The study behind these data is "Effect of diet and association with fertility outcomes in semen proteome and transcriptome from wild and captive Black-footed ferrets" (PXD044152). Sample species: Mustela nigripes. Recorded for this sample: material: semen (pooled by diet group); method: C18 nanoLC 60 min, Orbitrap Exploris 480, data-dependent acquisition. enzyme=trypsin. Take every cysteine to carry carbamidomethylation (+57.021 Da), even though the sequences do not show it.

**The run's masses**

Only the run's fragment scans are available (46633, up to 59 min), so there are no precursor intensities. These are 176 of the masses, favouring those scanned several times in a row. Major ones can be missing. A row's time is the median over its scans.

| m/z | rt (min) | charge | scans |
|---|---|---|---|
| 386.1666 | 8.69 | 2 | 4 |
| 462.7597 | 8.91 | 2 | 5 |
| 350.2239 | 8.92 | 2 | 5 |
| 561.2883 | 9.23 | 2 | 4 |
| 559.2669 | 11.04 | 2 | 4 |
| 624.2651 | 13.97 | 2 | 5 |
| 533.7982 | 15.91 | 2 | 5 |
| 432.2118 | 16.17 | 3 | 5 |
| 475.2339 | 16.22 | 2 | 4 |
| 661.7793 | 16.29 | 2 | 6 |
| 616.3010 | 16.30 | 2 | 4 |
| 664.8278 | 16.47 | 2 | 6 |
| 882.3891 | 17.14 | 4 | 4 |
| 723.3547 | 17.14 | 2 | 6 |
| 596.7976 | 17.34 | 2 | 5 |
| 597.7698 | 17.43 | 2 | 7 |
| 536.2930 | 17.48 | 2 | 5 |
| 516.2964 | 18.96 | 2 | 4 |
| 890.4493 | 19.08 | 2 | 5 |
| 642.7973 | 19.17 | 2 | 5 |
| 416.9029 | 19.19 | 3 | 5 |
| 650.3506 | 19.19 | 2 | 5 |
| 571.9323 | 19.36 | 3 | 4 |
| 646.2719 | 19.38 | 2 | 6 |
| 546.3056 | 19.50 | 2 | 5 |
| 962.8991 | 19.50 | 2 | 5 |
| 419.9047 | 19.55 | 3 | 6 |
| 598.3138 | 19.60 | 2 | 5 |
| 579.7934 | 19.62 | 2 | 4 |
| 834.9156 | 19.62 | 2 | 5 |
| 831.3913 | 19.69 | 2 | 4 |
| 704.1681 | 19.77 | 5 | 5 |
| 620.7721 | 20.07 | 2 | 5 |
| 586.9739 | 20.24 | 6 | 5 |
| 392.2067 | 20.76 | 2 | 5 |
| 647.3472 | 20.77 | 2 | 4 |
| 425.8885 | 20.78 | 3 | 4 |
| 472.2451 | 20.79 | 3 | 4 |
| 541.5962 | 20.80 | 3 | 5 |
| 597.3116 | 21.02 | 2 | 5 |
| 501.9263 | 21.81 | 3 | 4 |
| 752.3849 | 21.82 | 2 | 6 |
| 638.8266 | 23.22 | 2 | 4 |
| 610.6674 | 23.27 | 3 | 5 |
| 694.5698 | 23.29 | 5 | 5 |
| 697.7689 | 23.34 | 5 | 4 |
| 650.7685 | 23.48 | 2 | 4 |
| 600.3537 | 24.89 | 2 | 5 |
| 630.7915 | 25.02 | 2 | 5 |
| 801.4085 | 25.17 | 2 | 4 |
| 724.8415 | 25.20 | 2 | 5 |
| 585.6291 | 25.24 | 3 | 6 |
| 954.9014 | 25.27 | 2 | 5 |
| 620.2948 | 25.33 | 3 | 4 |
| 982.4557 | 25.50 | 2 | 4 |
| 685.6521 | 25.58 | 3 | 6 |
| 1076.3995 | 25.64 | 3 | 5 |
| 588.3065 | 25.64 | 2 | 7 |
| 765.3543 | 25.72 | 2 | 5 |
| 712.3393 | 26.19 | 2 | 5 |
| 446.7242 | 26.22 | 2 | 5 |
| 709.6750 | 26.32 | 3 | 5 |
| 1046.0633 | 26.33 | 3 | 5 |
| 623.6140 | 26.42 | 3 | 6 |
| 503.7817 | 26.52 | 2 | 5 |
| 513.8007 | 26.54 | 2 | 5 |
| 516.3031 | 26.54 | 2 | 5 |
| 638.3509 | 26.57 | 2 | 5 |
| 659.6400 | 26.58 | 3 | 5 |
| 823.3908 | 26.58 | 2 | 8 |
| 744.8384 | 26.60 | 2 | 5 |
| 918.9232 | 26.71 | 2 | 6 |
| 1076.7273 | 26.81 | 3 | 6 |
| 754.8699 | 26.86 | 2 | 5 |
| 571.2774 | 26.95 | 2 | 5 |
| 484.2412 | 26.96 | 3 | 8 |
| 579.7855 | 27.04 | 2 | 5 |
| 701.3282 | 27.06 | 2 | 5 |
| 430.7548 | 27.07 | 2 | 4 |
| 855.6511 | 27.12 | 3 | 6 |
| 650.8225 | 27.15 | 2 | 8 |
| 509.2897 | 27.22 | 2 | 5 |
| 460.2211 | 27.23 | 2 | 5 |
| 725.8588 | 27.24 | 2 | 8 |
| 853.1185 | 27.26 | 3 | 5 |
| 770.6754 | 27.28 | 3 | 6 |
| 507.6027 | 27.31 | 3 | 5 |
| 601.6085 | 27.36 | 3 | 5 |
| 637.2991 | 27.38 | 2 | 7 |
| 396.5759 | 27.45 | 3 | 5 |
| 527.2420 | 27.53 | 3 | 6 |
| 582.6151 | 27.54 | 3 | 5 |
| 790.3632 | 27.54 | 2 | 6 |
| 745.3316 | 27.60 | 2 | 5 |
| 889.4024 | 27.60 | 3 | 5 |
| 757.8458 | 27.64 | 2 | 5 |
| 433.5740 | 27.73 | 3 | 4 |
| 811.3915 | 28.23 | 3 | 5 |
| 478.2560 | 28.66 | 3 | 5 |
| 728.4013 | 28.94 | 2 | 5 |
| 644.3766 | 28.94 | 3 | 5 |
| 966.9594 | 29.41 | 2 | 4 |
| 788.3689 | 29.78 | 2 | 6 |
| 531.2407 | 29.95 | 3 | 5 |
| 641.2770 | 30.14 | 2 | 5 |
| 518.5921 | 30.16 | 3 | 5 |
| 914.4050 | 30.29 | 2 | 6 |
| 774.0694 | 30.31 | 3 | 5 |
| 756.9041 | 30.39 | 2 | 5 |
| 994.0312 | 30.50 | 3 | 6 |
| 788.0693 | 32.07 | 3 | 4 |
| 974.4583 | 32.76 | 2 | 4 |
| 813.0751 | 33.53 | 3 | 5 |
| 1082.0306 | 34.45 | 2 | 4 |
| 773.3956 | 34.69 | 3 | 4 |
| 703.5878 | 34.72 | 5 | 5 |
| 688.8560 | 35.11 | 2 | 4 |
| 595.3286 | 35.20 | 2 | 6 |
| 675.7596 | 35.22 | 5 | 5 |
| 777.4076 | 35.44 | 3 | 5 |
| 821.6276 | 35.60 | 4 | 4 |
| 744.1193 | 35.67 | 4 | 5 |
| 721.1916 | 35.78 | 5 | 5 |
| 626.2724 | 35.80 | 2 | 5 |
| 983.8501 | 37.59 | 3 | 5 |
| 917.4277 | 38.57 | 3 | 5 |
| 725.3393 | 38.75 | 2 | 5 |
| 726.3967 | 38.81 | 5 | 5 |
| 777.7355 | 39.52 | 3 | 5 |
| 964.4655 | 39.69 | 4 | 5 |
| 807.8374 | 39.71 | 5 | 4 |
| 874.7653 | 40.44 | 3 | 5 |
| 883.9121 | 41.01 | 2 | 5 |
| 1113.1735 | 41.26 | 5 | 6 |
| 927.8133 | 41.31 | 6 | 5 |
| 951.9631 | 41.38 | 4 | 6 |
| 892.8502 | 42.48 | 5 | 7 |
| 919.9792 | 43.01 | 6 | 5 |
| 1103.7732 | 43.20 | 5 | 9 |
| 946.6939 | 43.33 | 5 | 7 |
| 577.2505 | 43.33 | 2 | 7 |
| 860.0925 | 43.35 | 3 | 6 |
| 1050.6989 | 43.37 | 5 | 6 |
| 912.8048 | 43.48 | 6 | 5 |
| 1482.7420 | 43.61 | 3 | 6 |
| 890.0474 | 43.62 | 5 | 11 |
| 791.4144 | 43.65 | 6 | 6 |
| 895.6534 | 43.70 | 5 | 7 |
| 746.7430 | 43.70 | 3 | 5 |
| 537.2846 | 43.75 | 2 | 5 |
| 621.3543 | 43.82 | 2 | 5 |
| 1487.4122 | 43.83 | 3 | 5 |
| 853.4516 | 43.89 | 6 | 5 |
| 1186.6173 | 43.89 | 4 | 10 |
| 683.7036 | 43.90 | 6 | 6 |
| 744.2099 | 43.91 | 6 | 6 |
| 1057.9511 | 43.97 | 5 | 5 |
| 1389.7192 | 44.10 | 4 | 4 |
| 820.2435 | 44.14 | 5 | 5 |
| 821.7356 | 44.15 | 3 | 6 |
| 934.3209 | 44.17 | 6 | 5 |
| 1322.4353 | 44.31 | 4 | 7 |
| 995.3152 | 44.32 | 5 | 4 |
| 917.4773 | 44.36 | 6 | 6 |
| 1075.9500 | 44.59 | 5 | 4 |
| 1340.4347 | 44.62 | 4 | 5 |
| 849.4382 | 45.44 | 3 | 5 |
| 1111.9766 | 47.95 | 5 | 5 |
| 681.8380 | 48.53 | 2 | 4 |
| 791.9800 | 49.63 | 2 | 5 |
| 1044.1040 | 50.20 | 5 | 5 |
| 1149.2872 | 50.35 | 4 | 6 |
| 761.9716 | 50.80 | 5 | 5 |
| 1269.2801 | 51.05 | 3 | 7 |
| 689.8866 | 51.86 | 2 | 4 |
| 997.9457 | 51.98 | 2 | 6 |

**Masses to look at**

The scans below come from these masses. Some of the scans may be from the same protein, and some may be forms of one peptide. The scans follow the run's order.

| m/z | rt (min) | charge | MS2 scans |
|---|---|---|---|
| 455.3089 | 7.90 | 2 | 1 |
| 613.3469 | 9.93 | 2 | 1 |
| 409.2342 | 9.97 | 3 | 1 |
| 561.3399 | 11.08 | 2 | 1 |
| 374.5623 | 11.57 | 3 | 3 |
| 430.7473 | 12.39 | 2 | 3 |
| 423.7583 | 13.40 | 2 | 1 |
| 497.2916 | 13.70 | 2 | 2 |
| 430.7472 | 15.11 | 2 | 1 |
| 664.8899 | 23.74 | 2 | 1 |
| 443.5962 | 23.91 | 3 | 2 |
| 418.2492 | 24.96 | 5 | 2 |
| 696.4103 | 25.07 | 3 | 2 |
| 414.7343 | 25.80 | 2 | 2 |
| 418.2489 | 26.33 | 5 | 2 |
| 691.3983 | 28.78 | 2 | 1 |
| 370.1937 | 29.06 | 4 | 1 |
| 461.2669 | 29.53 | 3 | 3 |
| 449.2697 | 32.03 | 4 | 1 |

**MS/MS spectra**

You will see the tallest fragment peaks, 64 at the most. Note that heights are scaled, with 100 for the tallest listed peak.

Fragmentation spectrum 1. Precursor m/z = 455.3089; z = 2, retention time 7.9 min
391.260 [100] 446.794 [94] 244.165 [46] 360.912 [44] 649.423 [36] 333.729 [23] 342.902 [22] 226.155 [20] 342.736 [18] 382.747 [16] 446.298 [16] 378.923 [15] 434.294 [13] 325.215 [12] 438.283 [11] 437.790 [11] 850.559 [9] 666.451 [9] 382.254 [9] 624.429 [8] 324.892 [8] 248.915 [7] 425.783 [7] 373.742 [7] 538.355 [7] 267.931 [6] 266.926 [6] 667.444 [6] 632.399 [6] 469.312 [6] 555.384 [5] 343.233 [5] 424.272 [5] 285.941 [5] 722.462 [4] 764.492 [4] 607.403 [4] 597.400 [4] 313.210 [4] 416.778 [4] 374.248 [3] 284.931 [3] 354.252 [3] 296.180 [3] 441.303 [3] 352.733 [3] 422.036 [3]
Fragment ions: 226.155 y2-H2O, 244.165 y2, 296.180 b2-NH3, 313.210 b2, 325.215 b5-NH3^2, 333.729 b5^2, 354.252 y3-H2O, 373.742 b6-NH3^2, 382.254 b6^2, 424.272 b3-NH3, 441.303 b3, 446.298 prec-H2O^2, 446.794 prec-NH3^2, 469.312 y4, 538.355 b4, 649.423 b5-NH3, 666.451 b5
Best hit: RRKPKPK (high, 95%)
Protein: Mucin-7 (MUC7, A0A8U0V1Y4, Mustela putorius)

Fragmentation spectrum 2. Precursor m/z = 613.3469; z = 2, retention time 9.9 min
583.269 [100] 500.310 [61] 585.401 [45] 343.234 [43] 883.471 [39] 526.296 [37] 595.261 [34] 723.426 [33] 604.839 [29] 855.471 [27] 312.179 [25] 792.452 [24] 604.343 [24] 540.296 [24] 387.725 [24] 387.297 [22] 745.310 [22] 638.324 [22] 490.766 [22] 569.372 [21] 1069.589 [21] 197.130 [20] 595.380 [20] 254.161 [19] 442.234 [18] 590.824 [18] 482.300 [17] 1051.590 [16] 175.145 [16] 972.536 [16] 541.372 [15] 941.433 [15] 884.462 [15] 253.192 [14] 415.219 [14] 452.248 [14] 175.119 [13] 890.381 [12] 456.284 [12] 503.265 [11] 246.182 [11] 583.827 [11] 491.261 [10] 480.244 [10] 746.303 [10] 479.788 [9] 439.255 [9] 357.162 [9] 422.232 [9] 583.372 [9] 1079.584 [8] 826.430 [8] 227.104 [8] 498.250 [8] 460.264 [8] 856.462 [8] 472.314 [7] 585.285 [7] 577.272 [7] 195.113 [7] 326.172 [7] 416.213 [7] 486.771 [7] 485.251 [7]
Fragment ions: 246.182 y2, 254.161 b2, 343.234 y3, 357.162 int(CPV), 442.234 b7^2, 485.251 y4-H2O, 486.771 y8^2, 490.766 b8^2, 503.265 y4, 540.296 b9^2, 604.343 prec-H2O^2, 604.839 prec-NH3^2, 723.426 b6, 972.536 y8, 1051.590 a9, 1069.589 y9, 1079.584 b9
Best hit: RPPPFKCPVK (very high, 99%)
Protein: Mucin-7 (MUC7, A0A8U0V1Y4, Mustela putorius)

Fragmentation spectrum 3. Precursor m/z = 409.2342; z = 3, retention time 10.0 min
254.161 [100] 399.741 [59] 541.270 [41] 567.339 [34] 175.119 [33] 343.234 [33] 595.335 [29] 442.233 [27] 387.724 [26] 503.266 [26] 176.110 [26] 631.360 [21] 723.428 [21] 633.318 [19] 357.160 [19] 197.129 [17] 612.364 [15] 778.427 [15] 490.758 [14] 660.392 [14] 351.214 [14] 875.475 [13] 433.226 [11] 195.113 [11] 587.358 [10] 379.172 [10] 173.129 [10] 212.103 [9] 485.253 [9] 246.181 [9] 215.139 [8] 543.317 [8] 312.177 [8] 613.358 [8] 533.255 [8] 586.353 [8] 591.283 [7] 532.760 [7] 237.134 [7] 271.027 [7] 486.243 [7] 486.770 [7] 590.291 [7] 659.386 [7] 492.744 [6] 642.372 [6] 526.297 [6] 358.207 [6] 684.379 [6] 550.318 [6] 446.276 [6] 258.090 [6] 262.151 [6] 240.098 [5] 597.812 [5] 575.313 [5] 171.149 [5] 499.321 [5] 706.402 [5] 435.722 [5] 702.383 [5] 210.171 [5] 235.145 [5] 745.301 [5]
The same neutral mass as scan 2, in a different charge state and at about the same time. Recurring here: scan 2's b2, b6, b7^2, b8^2, y2, y3, y4 and y8^2.
Fragment ions: 176.110 b3^2, 195.113 int(PP), 197.129 int(PV), 237.134 b2-NH3, 246.181 y2, 254.161 b2, 258.090 int(CP), 343.234 y3, 351.214 b3, 357.160 int(CPV), 433.226 b7-H2O^2, 442.233 b7^2, 485.253 y4-H2O, 486.243 y4-NH3, 486.770 y8^2, 490.758 b8^2, 503.266 y4, 533.255 int(PFKC), 567.339 a5, 595.335 b5, 631.360 y5, 706.402 b6-NH3, 723.428 b6, 778.427 y6, 875.475 y7
Best hit: RPPPFKCPVK (very high, 99%)
Protein: Mucin-7 (MUC7, A0A8U0V1Y4, Mustela putorius)

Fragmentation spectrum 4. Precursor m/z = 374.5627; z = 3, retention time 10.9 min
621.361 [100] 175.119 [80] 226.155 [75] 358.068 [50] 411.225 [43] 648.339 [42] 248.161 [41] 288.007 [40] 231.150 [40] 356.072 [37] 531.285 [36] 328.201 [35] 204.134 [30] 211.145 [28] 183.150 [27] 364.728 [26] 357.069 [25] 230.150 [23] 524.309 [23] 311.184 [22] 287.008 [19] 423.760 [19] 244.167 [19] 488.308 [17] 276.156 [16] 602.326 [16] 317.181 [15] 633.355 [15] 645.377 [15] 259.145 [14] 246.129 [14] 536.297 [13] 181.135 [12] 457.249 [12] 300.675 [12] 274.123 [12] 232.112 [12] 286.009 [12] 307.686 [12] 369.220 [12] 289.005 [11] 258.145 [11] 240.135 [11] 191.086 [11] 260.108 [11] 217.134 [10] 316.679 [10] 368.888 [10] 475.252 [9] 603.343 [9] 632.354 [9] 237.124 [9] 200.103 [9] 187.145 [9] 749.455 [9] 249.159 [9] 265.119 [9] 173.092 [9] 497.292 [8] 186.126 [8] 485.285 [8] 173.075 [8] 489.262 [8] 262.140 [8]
Fragment ions: 230.150 y2-H2O, 248.161 y2, 259.145 b2-NH3, 311.184 y5^2, 368.888 prec-NH3^3, 369.220 prec-NH3^3 iso1, 411.225 y3, 423.760 y7^2, 475.252 int(PLYT), 497.292 y8^2, 524.309 y4, 621.361 y5, 749.455 y6
Best hit: KFPKPLYTK (very high, 99%)
Protein: Mucin-7 (MUC7, A0A8U0V1Y4, Mustela putorius)

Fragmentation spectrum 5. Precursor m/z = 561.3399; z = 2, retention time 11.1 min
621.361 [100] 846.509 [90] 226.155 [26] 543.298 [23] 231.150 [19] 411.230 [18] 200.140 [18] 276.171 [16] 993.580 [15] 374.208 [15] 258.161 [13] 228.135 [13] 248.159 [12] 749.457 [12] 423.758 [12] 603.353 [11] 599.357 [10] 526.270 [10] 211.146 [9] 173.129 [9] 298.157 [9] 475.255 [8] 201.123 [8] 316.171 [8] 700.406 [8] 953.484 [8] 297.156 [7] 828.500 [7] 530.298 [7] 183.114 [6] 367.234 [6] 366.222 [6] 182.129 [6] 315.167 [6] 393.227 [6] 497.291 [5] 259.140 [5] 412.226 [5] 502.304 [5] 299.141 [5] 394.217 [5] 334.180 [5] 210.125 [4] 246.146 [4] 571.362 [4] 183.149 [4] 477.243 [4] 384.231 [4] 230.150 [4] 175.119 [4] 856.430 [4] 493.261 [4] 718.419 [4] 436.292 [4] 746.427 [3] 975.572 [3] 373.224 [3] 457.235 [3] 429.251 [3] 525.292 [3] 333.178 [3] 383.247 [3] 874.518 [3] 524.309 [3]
The same neutral mass as scan 4, in a different charge state and at about the same time. The peaks in common include scan 4's y2, y4, y5, y6, y7^2 and y8^2.
Fragment ions: 183.149 int(PL-CO), 211.146 int(PL), 226.155 int(PK), 230.150 y2-H2O, 248.159 y2, 258.161 b2-H2O, 276.171 b2, 373.224 b3, 374.208 int(PLY), 423.758 y7^2, 429.251 b7-NH3^2, 436.292 int(PKPL), 475.255 int(PLYT), 497.291 y8^2, 502.304 int(KPLY), 524.309 y4, 599.357 int(PKPLY), 603.353 y5-H2O, 621.361 y5, 700.406 int(PKPLYT), 749.457 y6, 828.500 y7-H2O, 846.509 y7, 874.518 b7, 975.572 b8, 993.580 y8
Best hit: KFPKPLYTK (very high, 99%)
Protein: Mucin-7 (MUC7, A0A8U0V1Y4, Mustela putorius)

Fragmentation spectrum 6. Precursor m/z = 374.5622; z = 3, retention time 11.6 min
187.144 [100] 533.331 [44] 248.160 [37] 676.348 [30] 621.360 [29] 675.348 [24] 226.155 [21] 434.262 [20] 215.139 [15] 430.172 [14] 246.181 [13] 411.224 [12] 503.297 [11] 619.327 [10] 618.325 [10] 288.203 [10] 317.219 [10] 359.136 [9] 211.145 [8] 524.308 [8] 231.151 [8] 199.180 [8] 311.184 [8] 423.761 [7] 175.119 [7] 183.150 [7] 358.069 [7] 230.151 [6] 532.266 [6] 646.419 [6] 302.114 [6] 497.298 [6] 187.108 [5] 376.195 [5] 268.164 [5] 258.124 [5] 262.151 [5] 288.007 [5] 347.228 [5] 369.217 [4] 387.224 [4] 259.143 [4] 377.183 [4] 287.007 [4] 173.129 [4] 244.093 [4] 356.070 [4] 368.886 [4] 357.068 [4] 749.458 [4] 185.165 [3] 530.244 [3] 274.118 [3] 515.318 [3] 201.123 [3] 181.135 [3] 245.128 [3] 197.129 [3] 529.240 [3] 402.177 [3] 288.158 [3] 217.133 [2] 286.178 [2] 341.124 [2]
The same neutral mass as scan 5, at another charge and at about the same time. Recurring here: that scan's y2, y4, y5, y6, y7^2 and y8^2.
Fragment ions: 230.151 y2-H2O, 248.160 y2, 259.143 b2-NH3, 311.184 y5^2, 347.228 b6-H2O^2, 368.886 prec-NH3^3, 369.217 prec-NH3^3 iso1, 411.224 y3, 423.761 y7^2, 497.298 y8^2, 524.308 y4, 621.360 y5, 749.458 y6
Best hit: KFPKPLYTK (very high, 99%)
Protein: Mucin-7 (MUC7, A0A8U0V1Y4, Mustela putorius)

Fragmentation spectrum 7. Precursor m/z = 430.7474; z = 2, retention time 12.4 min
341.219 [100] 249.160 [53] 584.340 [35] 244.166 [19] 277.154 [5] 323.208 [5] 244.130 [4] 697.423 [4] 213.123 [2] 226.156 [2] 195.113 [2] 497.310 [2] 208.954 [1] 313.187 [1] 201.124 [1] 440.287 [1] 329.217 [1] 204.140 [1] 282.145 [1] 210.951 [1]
Fragment ions: 195.113 int(PP), 201.124 int(IS), 226.156 y2-H2O, 244.130 int(SGV), 244.166 y2, 249.160 y5^2, 277.154 b2, 323.208 y3-H2O, 341.219 y3, 440.287 y4, 497.310 y5, 584.340 y6, 697.423 y7
Best hit: YISGVPPK (very high, 99%)
Protein: Mucin-7 (MUC7, A0A8U0V1Y4, Mustela putorius)

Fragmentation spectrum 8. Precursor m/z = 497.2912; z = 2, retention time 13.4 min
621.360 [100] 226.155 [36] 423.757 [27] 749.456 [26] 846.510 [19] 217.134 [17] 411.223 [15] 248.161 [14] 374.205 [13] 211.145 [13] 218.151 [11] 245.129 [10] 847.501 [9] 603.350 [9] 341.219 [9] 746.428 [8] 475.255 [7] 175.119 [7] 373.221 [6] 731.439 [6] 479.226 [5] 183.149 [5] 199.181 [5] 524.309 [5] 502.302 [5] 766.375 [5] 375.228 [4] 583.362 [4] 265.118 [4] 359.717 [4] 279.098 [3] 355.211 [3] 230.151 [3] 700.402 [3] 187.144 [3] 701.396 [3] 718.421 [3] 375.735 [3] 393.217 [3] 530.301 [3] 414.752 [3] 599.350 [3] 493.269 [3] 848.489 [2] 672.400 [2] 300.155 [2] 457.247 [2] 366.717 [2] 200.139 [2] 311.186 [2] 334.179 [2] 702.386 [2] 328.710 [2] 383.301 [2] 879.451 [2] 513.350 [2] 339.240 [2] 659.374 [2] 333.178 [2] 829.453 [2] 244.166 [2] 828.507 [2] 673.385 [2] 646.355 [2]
Compared with scan 6, this peptide measures about 128.10 Da lighter. Recurring here: scan 6's y2, y3, y4, y5, y5^2, y6 and y7^2.
Fragment ions: 183.149 int(PL-CO), 211.145 int(PL), 217.134 a2, 226.155 int(PK), 230.151 y2-H2O, 245.129 b2, 248.161 y2, 265.118 int(YT), 311.186 y5^2, 339.240 int(KPL), 355.211 b3-H2O, 366.717 y6-NH3^2, 373.221 b3, 374.205 int(PLY), 375.228 y6^2, 393.217 y3-H2O, 411.223 y3, 414.752 y7-H2O^2, 423.757 y7^2, 475.255 int(PLYT), 502.302 int(KPLY), 524.309 y4, 583.362 b5, 603.350 y5-H2O, 621.360 y5, 700.402 int(PKPLYT), 731.439 y6-H2O, 746.428 b6, 749.456 y6, 828.507 y7-H2O, 829.453 b7-H2O, 846.510 y7
Best hit: FPKPLYTK (very high, 99%)
Protein: Mucin-7 (MUC7, A0A8U0V1Y4, Mustela putorius)

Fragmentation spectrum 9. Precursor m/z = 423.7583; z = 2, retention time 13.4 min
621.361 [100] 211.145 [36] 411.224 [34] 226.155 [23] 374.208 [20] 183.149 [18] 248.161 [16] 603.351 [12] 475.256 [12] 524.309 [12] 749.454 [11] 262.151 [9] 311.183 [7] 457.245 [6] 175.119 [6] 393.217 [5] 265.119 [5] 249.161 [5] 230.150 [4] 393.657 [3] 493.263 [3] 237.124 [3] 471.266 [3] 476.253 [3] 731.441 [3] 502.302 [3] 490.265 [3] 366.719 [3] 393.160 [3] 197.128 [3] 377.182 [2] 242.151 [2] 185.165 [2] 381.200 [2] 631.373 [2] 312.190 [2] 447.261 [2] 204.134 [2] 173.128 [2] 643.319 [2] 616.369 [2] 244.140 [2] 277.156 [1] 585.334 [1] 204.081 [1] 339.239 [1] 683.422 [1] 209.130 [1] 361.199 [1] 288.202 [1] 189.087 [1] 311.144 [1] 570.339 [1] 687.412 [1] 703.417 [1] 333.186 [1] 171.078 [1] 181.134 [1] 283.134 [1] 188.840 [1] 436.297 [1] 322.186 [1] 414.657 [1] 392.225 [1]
Compared with scan 8, this peptide measures about 147.07 Da lighter. Shared peaks include scan 8's y2, y3, y4, y5, y5^2 and y6. Moved by the same mass: scan 8's b3 to 226.155 (b2 here), b5 to 436.297 (b4 here).
Fragment ions: 183.149 int(PL-CO), 209.130 b2-NH3, 211.145 int(PL), 226.155 b2, 230.150 y2-H2O, 237.124 int(YT-CO), 248.161 y2, 249.161 int(LY-CO), 265.119 int(YT), 277.156 int(LY), 311.183 y5^2, 339.239 int(KPL), 366.719 y6-NH3^2, 374.208 int(PLY), 393.217 y3-H2O, 411.224 y3, 436.297 b4, 475.256 int(PLYT), 502.302 int(KPLY), 524.309 y4, 603.351 y5-H2O, 621.361 y5, 731.441 y6-H2O, 749.454 y6
Best hit: PKPLYTK (very high, 98%)
Protein: Mucin-7 (MUC7, A0A8U0V1Y4, Mustela putorius)

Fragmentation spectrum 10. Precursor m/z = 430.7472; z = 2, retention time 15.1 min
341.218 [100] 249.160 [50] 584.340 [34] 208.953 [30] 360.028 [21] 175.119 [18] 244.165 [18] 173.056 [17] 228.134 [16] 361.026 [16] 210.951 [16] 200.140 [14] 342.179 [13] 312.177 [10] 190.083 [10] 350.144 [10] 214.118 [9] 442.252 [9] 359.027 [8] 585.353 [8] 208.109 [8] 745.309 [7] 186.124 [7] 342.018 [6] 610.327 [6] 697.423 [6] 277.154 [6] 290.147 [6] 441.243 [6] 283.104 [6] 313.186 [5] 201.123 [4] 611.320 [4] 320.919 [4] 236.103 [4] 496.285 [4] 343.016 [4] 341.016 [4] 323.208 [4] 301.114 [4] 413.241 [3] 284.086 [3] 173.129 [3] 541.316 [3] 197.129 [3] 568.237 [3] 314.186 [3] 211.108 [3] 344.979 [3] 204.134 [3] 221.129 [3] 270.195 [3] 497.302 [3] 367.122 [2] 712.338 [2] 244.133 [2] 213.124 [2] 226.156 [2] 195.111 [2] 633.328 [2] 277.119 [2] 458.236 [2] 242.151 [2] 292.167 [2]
Same precursor as scan 7, but 3 min later. Recurring here: that scan's b2, y2, y3, y5, y5^2, y6 and y7.
Fragment ions: 226.156 y2-H2O, 244.165 y2, 249.160 y5^2, 277.154 b2, 323.208 y3-H2O, 341.218 y3, 497.302 y5, 584.340 y6, 697.423 y7
Best hit: YISGVPPK (very high, 99%)
Protein: Mucin-7 (MUC7, A0A8U0V1Y4, Mustela putorius)

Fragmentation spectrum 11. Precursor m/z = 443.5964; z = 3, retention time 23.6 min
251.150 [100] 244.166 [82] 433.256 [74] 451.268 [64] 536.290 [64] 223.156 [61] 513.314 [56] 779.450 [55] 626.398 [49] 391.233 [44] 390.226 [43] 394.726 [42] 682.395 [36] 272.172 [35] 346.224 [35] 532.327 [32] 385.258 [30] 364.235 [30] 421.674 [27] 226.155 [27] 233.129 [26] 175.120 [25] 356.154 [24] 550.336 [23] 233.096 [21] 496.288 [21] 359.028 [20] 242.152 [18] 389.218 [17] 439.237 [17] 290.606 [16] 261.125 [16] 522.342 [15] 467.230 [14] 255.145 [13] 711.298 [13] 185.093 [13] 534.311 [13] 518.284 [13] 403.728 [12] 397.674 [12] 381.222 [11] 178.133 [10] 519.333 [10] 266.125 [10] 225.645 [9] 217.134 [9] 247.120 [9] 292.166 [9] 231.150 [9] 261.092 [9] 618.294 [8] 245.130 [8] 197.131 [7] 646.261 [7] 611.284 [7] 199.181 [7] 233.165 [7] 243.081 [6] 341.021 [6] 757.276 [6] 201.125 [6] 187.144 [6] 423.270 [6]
Fragment ions: 197.131 int(VP), 201.125 int(IS), 217.134 b4-H2O^2, 223.156 a2, 226.155 y2-H2O, 233.129 int(PY-CO), 244.166 y2, 245.130 int(FP), 251.150 b2, 261.125 int(PY), 292.166 int(YK), 346.224 b3-H2O, 364.235 b3, 389.218 int(PYK), 390.226 y6^2, 391.233 y3, 423.270 a4, 433.256 b4-H2O, 439.237 int(YKF), 451.268 b4, 519.333 y4, 522.342 a5, 532.327 b5-H2O, 534.311 b9-H2O^2, 536.290 int(PYKF), 550.336 b5, 682.395 y5, 779.450 y6
Best hit: HLISVPYKFPK (very high, 99%)
Protein: Mucin-7 (MUC7, A0A8U0V1Y4, Mustela putorius)

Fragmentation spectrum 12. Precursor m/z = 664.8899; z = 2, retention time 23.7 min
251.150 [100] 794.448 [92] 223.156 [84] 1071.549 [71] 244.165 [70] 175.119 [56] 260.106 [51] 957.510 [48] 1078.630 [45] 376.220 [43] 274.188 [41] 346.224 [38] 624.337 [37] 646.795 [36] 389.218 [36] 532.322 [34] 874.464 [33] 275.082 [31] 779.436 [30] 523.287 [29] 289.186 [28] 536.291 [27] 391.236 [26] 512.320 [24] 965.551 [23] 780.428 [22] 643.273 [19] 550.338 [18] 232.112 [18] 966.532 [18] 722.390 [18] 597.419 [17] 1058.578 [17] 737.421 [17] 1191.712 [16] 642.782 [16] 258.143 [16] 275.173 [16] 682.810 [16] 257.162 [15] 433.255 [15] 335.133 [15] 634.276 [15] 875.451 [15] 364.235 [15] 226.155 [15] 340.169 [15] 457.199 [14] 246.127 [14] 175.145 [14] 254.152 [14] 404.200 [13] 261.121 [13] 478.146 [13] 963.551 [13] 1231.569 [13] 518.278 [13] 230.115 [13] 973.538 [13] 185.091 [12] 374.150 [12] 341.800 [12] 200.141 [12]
The same neutral mass as scan 11, at another charge and at about the same time. The peaks in common include that scan's b2, b3, b5, y2, y3 and y6.
Fragment ions: 223.156 a2, 226.155 y2-H2O, 244.165 y2, 251.150 b2, 346.224 b3-H2O, 364.235 b3, 389.218 int(PYK), 391.236 y3, 433.255 b4-H2O, 532.322 b5-H2O, 536.291 int(PYKF), 550.338 b5, 779.436 y6, 965.551 y8, 1078.630 y9, 1191.712 y10
Best hit: HLISVPYKFPK (very high, 99%)
Protein: Mucin-7 (MUC7, A0A8U0V1Y4, Mustela putorius)

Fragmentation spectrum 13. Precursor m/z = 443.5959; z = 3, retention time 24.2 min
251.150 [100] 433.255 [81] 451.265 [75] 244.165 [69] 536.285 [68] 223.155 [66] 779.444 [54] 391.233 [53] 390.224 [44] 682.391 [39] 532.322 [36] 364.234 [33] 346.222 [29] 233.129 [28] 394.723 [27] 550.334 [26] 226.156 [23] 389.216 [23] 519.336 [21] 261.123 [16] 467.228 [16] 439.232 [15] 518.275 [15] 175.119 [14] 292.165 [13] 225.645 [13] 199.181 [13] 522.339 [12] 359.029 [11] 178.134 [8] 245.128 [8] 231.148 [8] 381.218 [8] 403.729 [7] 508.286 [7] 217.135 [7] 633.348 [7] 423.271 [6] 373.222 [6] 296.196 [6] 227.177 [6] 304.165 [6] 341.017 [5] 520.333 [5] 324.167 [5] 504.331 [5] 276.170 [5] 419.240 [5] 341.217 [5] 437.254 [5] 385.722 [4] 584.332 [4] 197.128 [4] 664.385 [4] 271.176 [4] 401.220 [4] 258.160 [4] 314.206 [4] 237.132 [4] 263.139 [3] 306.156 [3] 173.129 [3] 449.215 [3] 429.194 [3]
The same neutral mass as scan 12, at another charge. Recurring here: that scan's b2, b3, b5, y2, y3 and y6.
Fragment ions: 197.128 int(VP), 199.181 int(LI-CO), 217.135 int(FP-CO), 223.155 a2, 226.156 y2-H2O, 227.177 int(LI), 233.129 int(PY-CO), 244.165 y2, 245.128 int(FP), 251.150 b2, 261.123 int(PY), 276.170 int(KF), 292.165 int(YK), 296.196 int(LIS-H2O), 314.206 int(LIS), 346.222 b3-H2O, 364.234 b3, 373.222 y3-H2O, 389.216 int(PYK), 390.224 y6^2, 391.233 y3, 423.271 a4, 433.255 b4-H2O, 439.232 int(YKF), 451.265 b4, 522.339 a5, 532.322 b5-H2O, 536.285 int(PYKF), 550.334 b5, 682.391 y5, 779.444 y6
Best hit: HLISVPYKFPK (very high, 99%)
Protein: Mucin-7 (MUC7, A0A8U0V1Y4, Mustela putorius)

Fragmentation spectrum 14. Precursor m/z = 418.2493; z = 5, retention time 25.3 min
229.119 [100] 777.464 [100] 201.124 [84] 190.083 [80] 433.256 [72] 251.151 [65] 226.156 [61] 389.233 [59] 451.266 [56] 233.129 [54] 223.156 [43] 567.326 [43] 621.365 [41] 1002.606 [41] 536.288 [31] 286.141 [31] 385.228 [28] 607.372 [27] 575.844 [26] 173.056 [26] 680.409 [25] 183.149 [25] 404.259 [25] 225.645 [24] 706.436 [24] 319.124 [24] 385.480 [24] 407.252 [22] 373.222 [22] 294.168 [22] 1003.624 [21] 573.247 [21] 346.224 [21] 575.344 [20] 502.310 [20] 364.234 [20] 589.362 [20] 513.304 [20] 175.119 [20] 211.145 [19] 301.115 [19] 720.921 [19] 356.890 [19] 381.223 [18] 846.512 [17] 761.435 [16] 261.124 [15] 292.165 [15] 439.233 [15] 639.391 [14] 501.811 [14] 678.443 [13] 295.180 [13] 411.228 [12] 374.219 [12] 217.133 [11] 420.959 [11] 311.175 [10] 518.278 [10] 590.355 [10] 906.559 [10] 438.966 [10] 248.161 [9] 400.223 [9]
Against scan 11, this peptide measures about 758.44 Da heavier. Recurring here: that scan's b2, b3 and b4. Shifted by that mass: that scan's y2 to 1002.606 (y8 here).
Fragment ions: 175.119 y1, 217.133 b4-H2O^2, 223.156 a2, 251.151 b2, 346.224 b3-H2O, 364.234 b3, 373.222 int(KFP), 389.233 y6^2, 404.259 y3, 433.256 b4-H2O, 439.233 int(YKF), 451.266 b4, 501.811 y8^2, 513.304 y12^3, 536.288 int(PYKF), 567.326 y4, 575.344 y9^2, 575.844 y9^2 iso1, 639.391 y10^2, 680.409 y5, 720.921 y11^2, 761.435 int(PYKFPK), 777.464 y6, 1002.606 y8
Best hit: HLISVPYKFPKPLYTKR (very high, 99%)
Protein: Mucin-7 (MUC7, A0A8U0V1Y4, Mustela putorius)

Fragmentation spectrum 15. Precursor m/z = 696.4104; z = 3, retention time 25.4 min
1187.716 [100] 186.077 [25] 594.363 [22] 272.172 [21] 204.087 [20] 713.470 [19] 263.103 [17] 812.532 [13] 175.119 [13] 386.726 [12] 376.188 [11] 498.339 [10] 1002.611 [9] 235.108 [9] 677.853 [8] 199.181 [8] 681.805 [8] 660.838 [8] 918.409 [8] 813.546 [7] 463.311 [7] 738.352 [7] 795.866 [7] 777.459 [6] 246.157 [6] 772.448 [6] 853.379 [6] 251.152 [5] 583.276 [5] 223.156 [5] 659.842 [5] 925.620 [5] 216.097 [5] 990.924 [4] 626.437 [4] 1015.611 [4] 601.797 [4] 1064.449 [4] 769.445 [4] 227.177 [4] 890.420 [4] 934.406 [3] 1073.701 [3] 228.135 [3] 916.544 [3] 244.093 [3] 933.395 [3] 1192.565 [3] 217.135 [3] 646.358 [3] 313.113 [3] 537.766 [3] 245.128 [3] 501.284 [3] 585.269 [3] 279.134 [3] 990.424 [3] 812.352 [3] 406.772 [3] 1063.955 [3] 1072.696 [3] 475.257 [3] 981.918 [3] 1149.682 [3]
The same neutral mass as scan 14, at another charge and at about the same time. The peaks in common include that scan's b2, y1, y6 and y8.
Fragment ions: 175.119 y1, 217.135 b4-H2O^2, 223.156 a2, 251.152 b2, 769.445 y12^2, 777.459 y6, 1002.611 y8, 1149.682 y9
Best hit: HLISVPYKFPKPLYTKR (high, 90%)
Protein: Mucin-7 (MUC7, A0A8U0V1Y4, Mustela putorius)

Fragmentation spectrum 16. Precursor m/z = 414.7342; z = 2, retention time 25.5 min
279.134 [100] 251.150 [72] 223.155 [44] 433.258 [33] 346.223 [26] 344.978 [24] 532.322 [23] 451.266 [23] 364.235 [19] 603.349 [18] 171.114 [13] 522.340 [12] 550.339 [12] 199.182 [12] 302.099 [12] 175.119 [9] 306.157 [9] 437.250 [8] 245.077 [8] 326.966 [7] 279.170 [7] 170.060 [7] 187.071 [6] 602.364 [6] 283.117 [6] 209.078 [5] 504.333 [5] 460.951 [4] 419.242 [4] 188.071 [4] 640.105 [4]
Relative to scan 12, this peptide measures about 500.31 Da lighter. Shared peaks include scan 12's b2, b3 and b5.
Fragment ions: 223.155 a2, 251.150 b2, 279.134 y2, 346.223 b3-H2O, 364.235 b3, 433.258 b4-H2O, 451.266 b4, 522.340 a5, 532.322 b5-H2O, 550.339 b5
Best hit: HLISVPY (high, 90%)
Protein: Mucin-7 (MUC7, A0A8U0V1Y4, Mustela putorius)

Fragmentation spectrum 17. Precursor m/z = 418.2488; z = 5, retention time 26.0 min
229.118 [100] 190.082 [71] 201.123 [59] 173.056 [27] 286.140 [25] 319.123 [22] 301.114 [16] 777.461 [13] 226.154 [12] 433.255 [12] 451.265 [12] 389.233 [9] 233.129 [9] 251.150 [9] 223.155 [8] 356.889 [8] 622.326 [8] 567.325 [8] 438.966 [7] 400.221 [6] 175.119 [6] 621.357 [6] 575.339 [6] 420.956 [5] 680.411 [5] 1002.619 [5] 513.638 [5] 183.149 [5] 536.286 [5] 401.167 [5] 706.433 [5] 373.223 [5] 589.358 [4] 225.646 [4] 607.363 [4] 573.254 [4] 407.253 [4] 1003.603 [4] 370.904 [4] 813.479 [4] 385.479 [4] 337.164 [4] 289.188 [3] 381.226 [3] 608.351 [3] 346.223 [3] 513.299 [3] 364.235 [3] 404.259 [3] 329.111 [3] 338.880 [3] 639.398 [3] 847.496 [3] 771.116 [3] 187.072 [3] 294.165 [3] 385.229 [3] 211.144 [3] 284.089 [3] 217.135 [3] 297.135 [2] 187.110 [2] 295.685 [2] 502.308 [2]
The same neutral mass as scan 15, at another charge. The peaks in common include that scan's b2, y1, y6 and y8.
Fragment ions: 175.119 y1, 217.135 b4-H2O^2, 223.155 a2, 251.150 b2, 346.223 b3-H2O, 364.235 b3, 389.233 y6^2, 404.259 y3, 433.255 b4-H2O, 451.265 b4, 513.299 y12^3, 513.638 y12^3 iso1, 567.325 y4, 575.339 y9^2, 639.398 y10^2, 680.411 y5, 777.461 y6, 1002.619 y8
Best hit: HLISVPYKFPKPLYTKR (very high, 99%)
Protein: Mucin-7 (MUC7, A0A8U0V1Y4, Mustela putorius)

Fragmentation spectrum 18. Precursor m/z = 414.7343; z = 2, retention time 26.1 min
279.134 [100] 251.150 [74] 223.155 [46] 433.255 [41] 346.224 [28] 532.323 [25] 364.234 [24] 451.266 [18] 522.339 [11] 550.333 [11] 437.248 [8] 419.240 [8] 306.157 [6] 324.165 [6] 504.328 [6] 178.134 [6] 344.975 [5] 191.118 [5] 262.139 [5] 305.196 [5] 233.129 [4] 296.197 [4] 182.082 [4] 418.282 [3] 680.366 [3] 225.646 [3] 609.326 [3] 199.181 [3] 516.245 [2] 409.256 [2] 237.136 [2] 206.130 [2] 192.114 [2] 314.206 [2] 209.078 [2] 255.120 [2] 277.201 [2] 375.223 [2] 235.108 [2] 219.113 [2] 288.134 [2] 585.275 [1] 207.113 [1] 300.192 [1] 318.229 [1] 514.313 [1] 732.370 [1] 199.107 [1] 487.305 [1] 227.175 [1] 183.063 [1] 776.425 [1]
Same precursor as scan 16. The peaks in common include that scan's b2, b3, b4, b5 and y2.
Fragment ions: 182.082 y1, 199.181 int(LI-CO), 223.155 a2, 227.175 int(LI), 251.150 b2, 279.134 y2, 296.197 int(LIS-H2O), 300.192 int(ISV), 314.206 int(LIS), 346.224 b3-H2O, 364.234 b3, 433.255 b4-H2O, 451.266 b4, 522.339 a5, 532.323 b5-H2O, 550.333 b5
Best hit: HLISVPY (high, 95%)
Protein: Mucin-7 (MUC7, A0A8U0V1Y4, Mustela putorius)

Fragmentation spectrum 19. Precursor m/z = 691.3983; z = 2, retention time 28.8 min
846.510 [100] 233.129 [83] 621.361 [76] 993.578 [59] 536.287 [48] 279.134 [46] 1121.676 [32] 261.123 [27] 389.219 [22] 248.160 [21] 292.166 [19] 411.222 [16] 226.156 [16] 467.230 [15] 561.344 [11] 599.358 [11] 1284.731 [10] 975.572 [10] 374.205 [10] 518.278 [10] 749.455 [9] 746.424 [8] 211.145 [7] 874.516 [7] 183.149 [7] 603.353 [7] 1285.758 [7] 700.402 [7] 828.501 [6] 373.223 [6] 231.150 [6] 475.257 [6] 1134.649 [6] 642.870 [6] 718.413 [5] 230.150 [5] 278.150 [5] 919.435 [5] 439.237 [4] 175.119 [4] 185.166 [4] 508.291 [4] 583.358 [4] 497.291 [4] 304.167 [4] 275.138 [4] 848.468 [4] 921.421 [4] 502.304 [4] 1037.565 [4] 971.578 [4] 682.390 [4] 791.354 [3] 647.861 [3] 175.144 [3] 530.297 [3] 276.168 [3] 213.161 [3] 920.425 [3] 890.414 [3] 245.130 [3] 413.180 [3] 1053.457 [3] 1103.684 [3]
Against scan 4, this peptide measures about 260.12 Da heavier. Recurring here: scan 4's y2, y3, y5, y6 and y8^2.
Fragment ions: 183.149 int(PL-CO), 211.145 int(PL), 226.156 int(PK), 230.150 y2-H2O, 233.129 a2, 245.130 int(FP), 248.160 y2, 261.123 b2, 292.166 int(YK), 373.223 int(KFP), 374.205 int(PLY), 389.219 b3, 411.222 y3, 439.237 int(YKF), 475.257 int(PLYT), 497.291 y8^2, 502.304 int(KPLY), 508.291 a4, 518.278 b4-H2O, 536.287 b4, 561.344 y9^2, 599.358 int(PKPLY), 603.353 y5-H2O, 621.361 y5, 642.870 y10^2, 682.390 prec-H2O^2, 700.402 int(PKPLYT), 749.455 y6, 828.501 y7-H2O, 846.510 y7, 971.578 b8, 975.572 y8-H2O, 993.578 y8, 1121.676 y9, 1134.649 b9, 1284.731 y10
Best hit: PYKFPKPLYTK (very high, 99%)
Protein: Mucin-7 (MUC7, A0A8U0V1Y4, Mustela putorius)

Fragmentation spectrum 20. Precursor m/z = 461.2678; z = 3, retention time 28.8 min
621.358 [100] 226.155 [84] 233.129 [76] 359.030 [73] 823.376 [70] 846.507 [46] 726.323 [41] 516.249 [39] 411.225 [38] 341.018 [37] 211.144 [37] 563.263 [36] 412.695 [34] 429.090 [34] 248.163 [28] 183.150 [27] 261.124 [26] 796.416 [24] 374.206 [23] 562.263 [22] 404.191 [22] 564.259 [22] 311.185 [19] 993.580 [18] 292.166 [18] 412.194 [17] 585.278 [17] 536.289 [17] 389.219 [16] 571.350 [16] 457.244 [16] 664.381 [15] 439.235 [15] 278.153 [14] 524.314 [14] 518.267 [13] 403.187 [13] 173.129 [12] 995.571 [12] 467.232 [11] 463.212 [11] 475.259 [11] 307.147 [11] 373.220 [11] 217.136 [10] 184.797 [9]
Same neutral mass as scan 19, at another charge and at about the same time. The peaks in common include that scan's b2, b3, b4, y2, y3, y5, y7 and y8.
Fragment ions: 233.129 a2, 248.163 y2, 261.124 b2, 311.185 y5^2, 374.206 int(PLY), 389.219 b3, 411.225 y3, 439.235 int(YKF), 475.259 int(PLYT), 524.314 y4, 536.289 b4, 621.358 y5, 846.507 y7, 993.580 y8
Best hit: PYKFPKPLYTK (very high, 99%)
Protein: Mucin-7 (MUC7, A0A8U0V1Y4, Mustela putorius)

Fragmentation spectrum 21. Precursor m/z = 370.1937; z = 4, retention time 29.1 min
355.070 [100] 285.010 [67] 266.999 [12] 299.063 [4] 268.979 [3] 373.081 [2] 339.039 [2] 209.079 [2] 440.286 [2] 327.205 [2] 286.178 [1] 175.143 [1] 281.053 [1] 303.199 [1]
Fragment ions: no ion series assigned
Best hit: unidentified

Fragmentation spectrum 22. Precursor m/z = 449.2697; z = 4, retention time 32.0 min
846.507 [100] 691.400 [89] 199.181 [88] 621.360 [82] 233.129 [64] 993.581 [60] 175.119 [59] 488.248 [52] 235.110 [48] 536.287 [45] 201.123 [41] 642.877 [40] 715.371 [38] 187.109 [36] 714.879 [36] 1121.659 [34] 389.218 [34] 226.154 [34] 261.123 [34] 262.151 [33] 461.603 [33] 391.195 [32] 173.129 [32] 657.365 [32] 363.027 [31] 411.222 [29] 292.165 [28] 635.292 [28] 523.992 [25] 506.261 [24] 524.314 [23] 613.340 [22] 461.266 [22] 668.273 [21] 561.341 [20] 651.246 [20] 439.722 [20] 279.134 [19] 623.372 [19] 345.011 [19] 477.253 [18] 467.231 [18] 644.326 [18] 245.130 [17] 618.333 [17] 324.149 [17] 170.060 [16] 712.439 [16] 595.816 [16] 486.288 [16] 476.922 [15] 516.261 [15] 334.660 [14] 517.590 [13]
Compared with scan 19, this peptide measures about 412.27 Da heavier. Shared peaks include scan 19's y3, y5, y7, y8, y9, y9^2 and y10^2.
Fragment ions: 199.181 a2, 389.218 int(PYK), 411.222 y3, 461.266 y11^3, 461.603 y11^3 iso1, 524.314 y4, 536.287 int(PYKF), 561.341 y9^2, 621.360 y5, 642.877 y10^2, 691.400 y11^2, 846.507 y7, 993.581 y8, 1121.659 y9
Best hit: LISVPYKFPKPLYTK (very high, 99%)
Protein: Mucin-7 (MUC7, A0A8U0V1Y4, Mustela putorius)

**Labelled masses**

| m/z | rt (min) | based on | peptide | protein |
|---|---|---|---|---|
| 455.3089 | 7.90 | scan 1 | RRKPKPK | MUC7 |
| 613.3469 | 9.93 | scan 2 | RPPPFKCPVK | MUC7 |
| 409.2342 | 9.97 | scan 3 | RPPPFKCPVK | MUC7 |
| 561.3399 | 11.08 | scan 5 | KFPKPLYTK | MUC7 |
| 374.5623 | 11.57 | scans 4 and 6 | KFPKPLYTK | MUC7 |
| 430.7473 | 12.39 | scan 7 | YISGVPPK | MUC7 |
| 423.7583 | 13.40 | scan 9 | PKPLYTK | MUC7 |
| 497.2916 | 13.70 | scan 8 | FPKPLYTK | MUC7 |
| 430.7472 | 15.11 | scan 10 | YISGVPPK | MUC7 |
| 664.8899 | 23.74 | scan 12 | HLISVPYKFPK | MUC7 |
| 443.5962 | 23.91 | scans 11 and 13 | HLISVPYKFPK | MUC7 |
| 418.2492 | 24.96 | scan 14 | HLISVPYKFPKPLYTKR | MUC7 |
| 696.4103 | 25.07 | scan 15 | HLISVPYKFPKPLYTKR | MUC7 |
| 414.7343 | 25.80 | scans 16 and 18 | HLISVPY | MUC7 |
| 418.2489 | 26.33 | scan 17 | HLISVPYKFPKPLYTKR | MUC7 |
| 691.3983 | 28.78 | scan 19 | PYKFPKPLYTK | MUC7 |
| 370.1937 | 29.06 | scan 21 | unknown | - |
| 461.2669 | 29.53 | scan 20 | PYKFPKPLYTK | MUC7 |
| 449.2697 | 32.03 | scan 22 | LISVPYKFPKPLYTK | MUC7 |

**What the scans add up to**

- Scans 1, 2, 3, 4, 5, 6, 7, 8, 9, 10, 11, 12, 13, 14, 15, 16, 17, 18, 19, 20 and 22: 11 peptides of Mucin-7 (MUC7, A0A8U0V1Y4, Mustela putorius). These scans cover residues 62-94 and 338-345 of its 346 residues.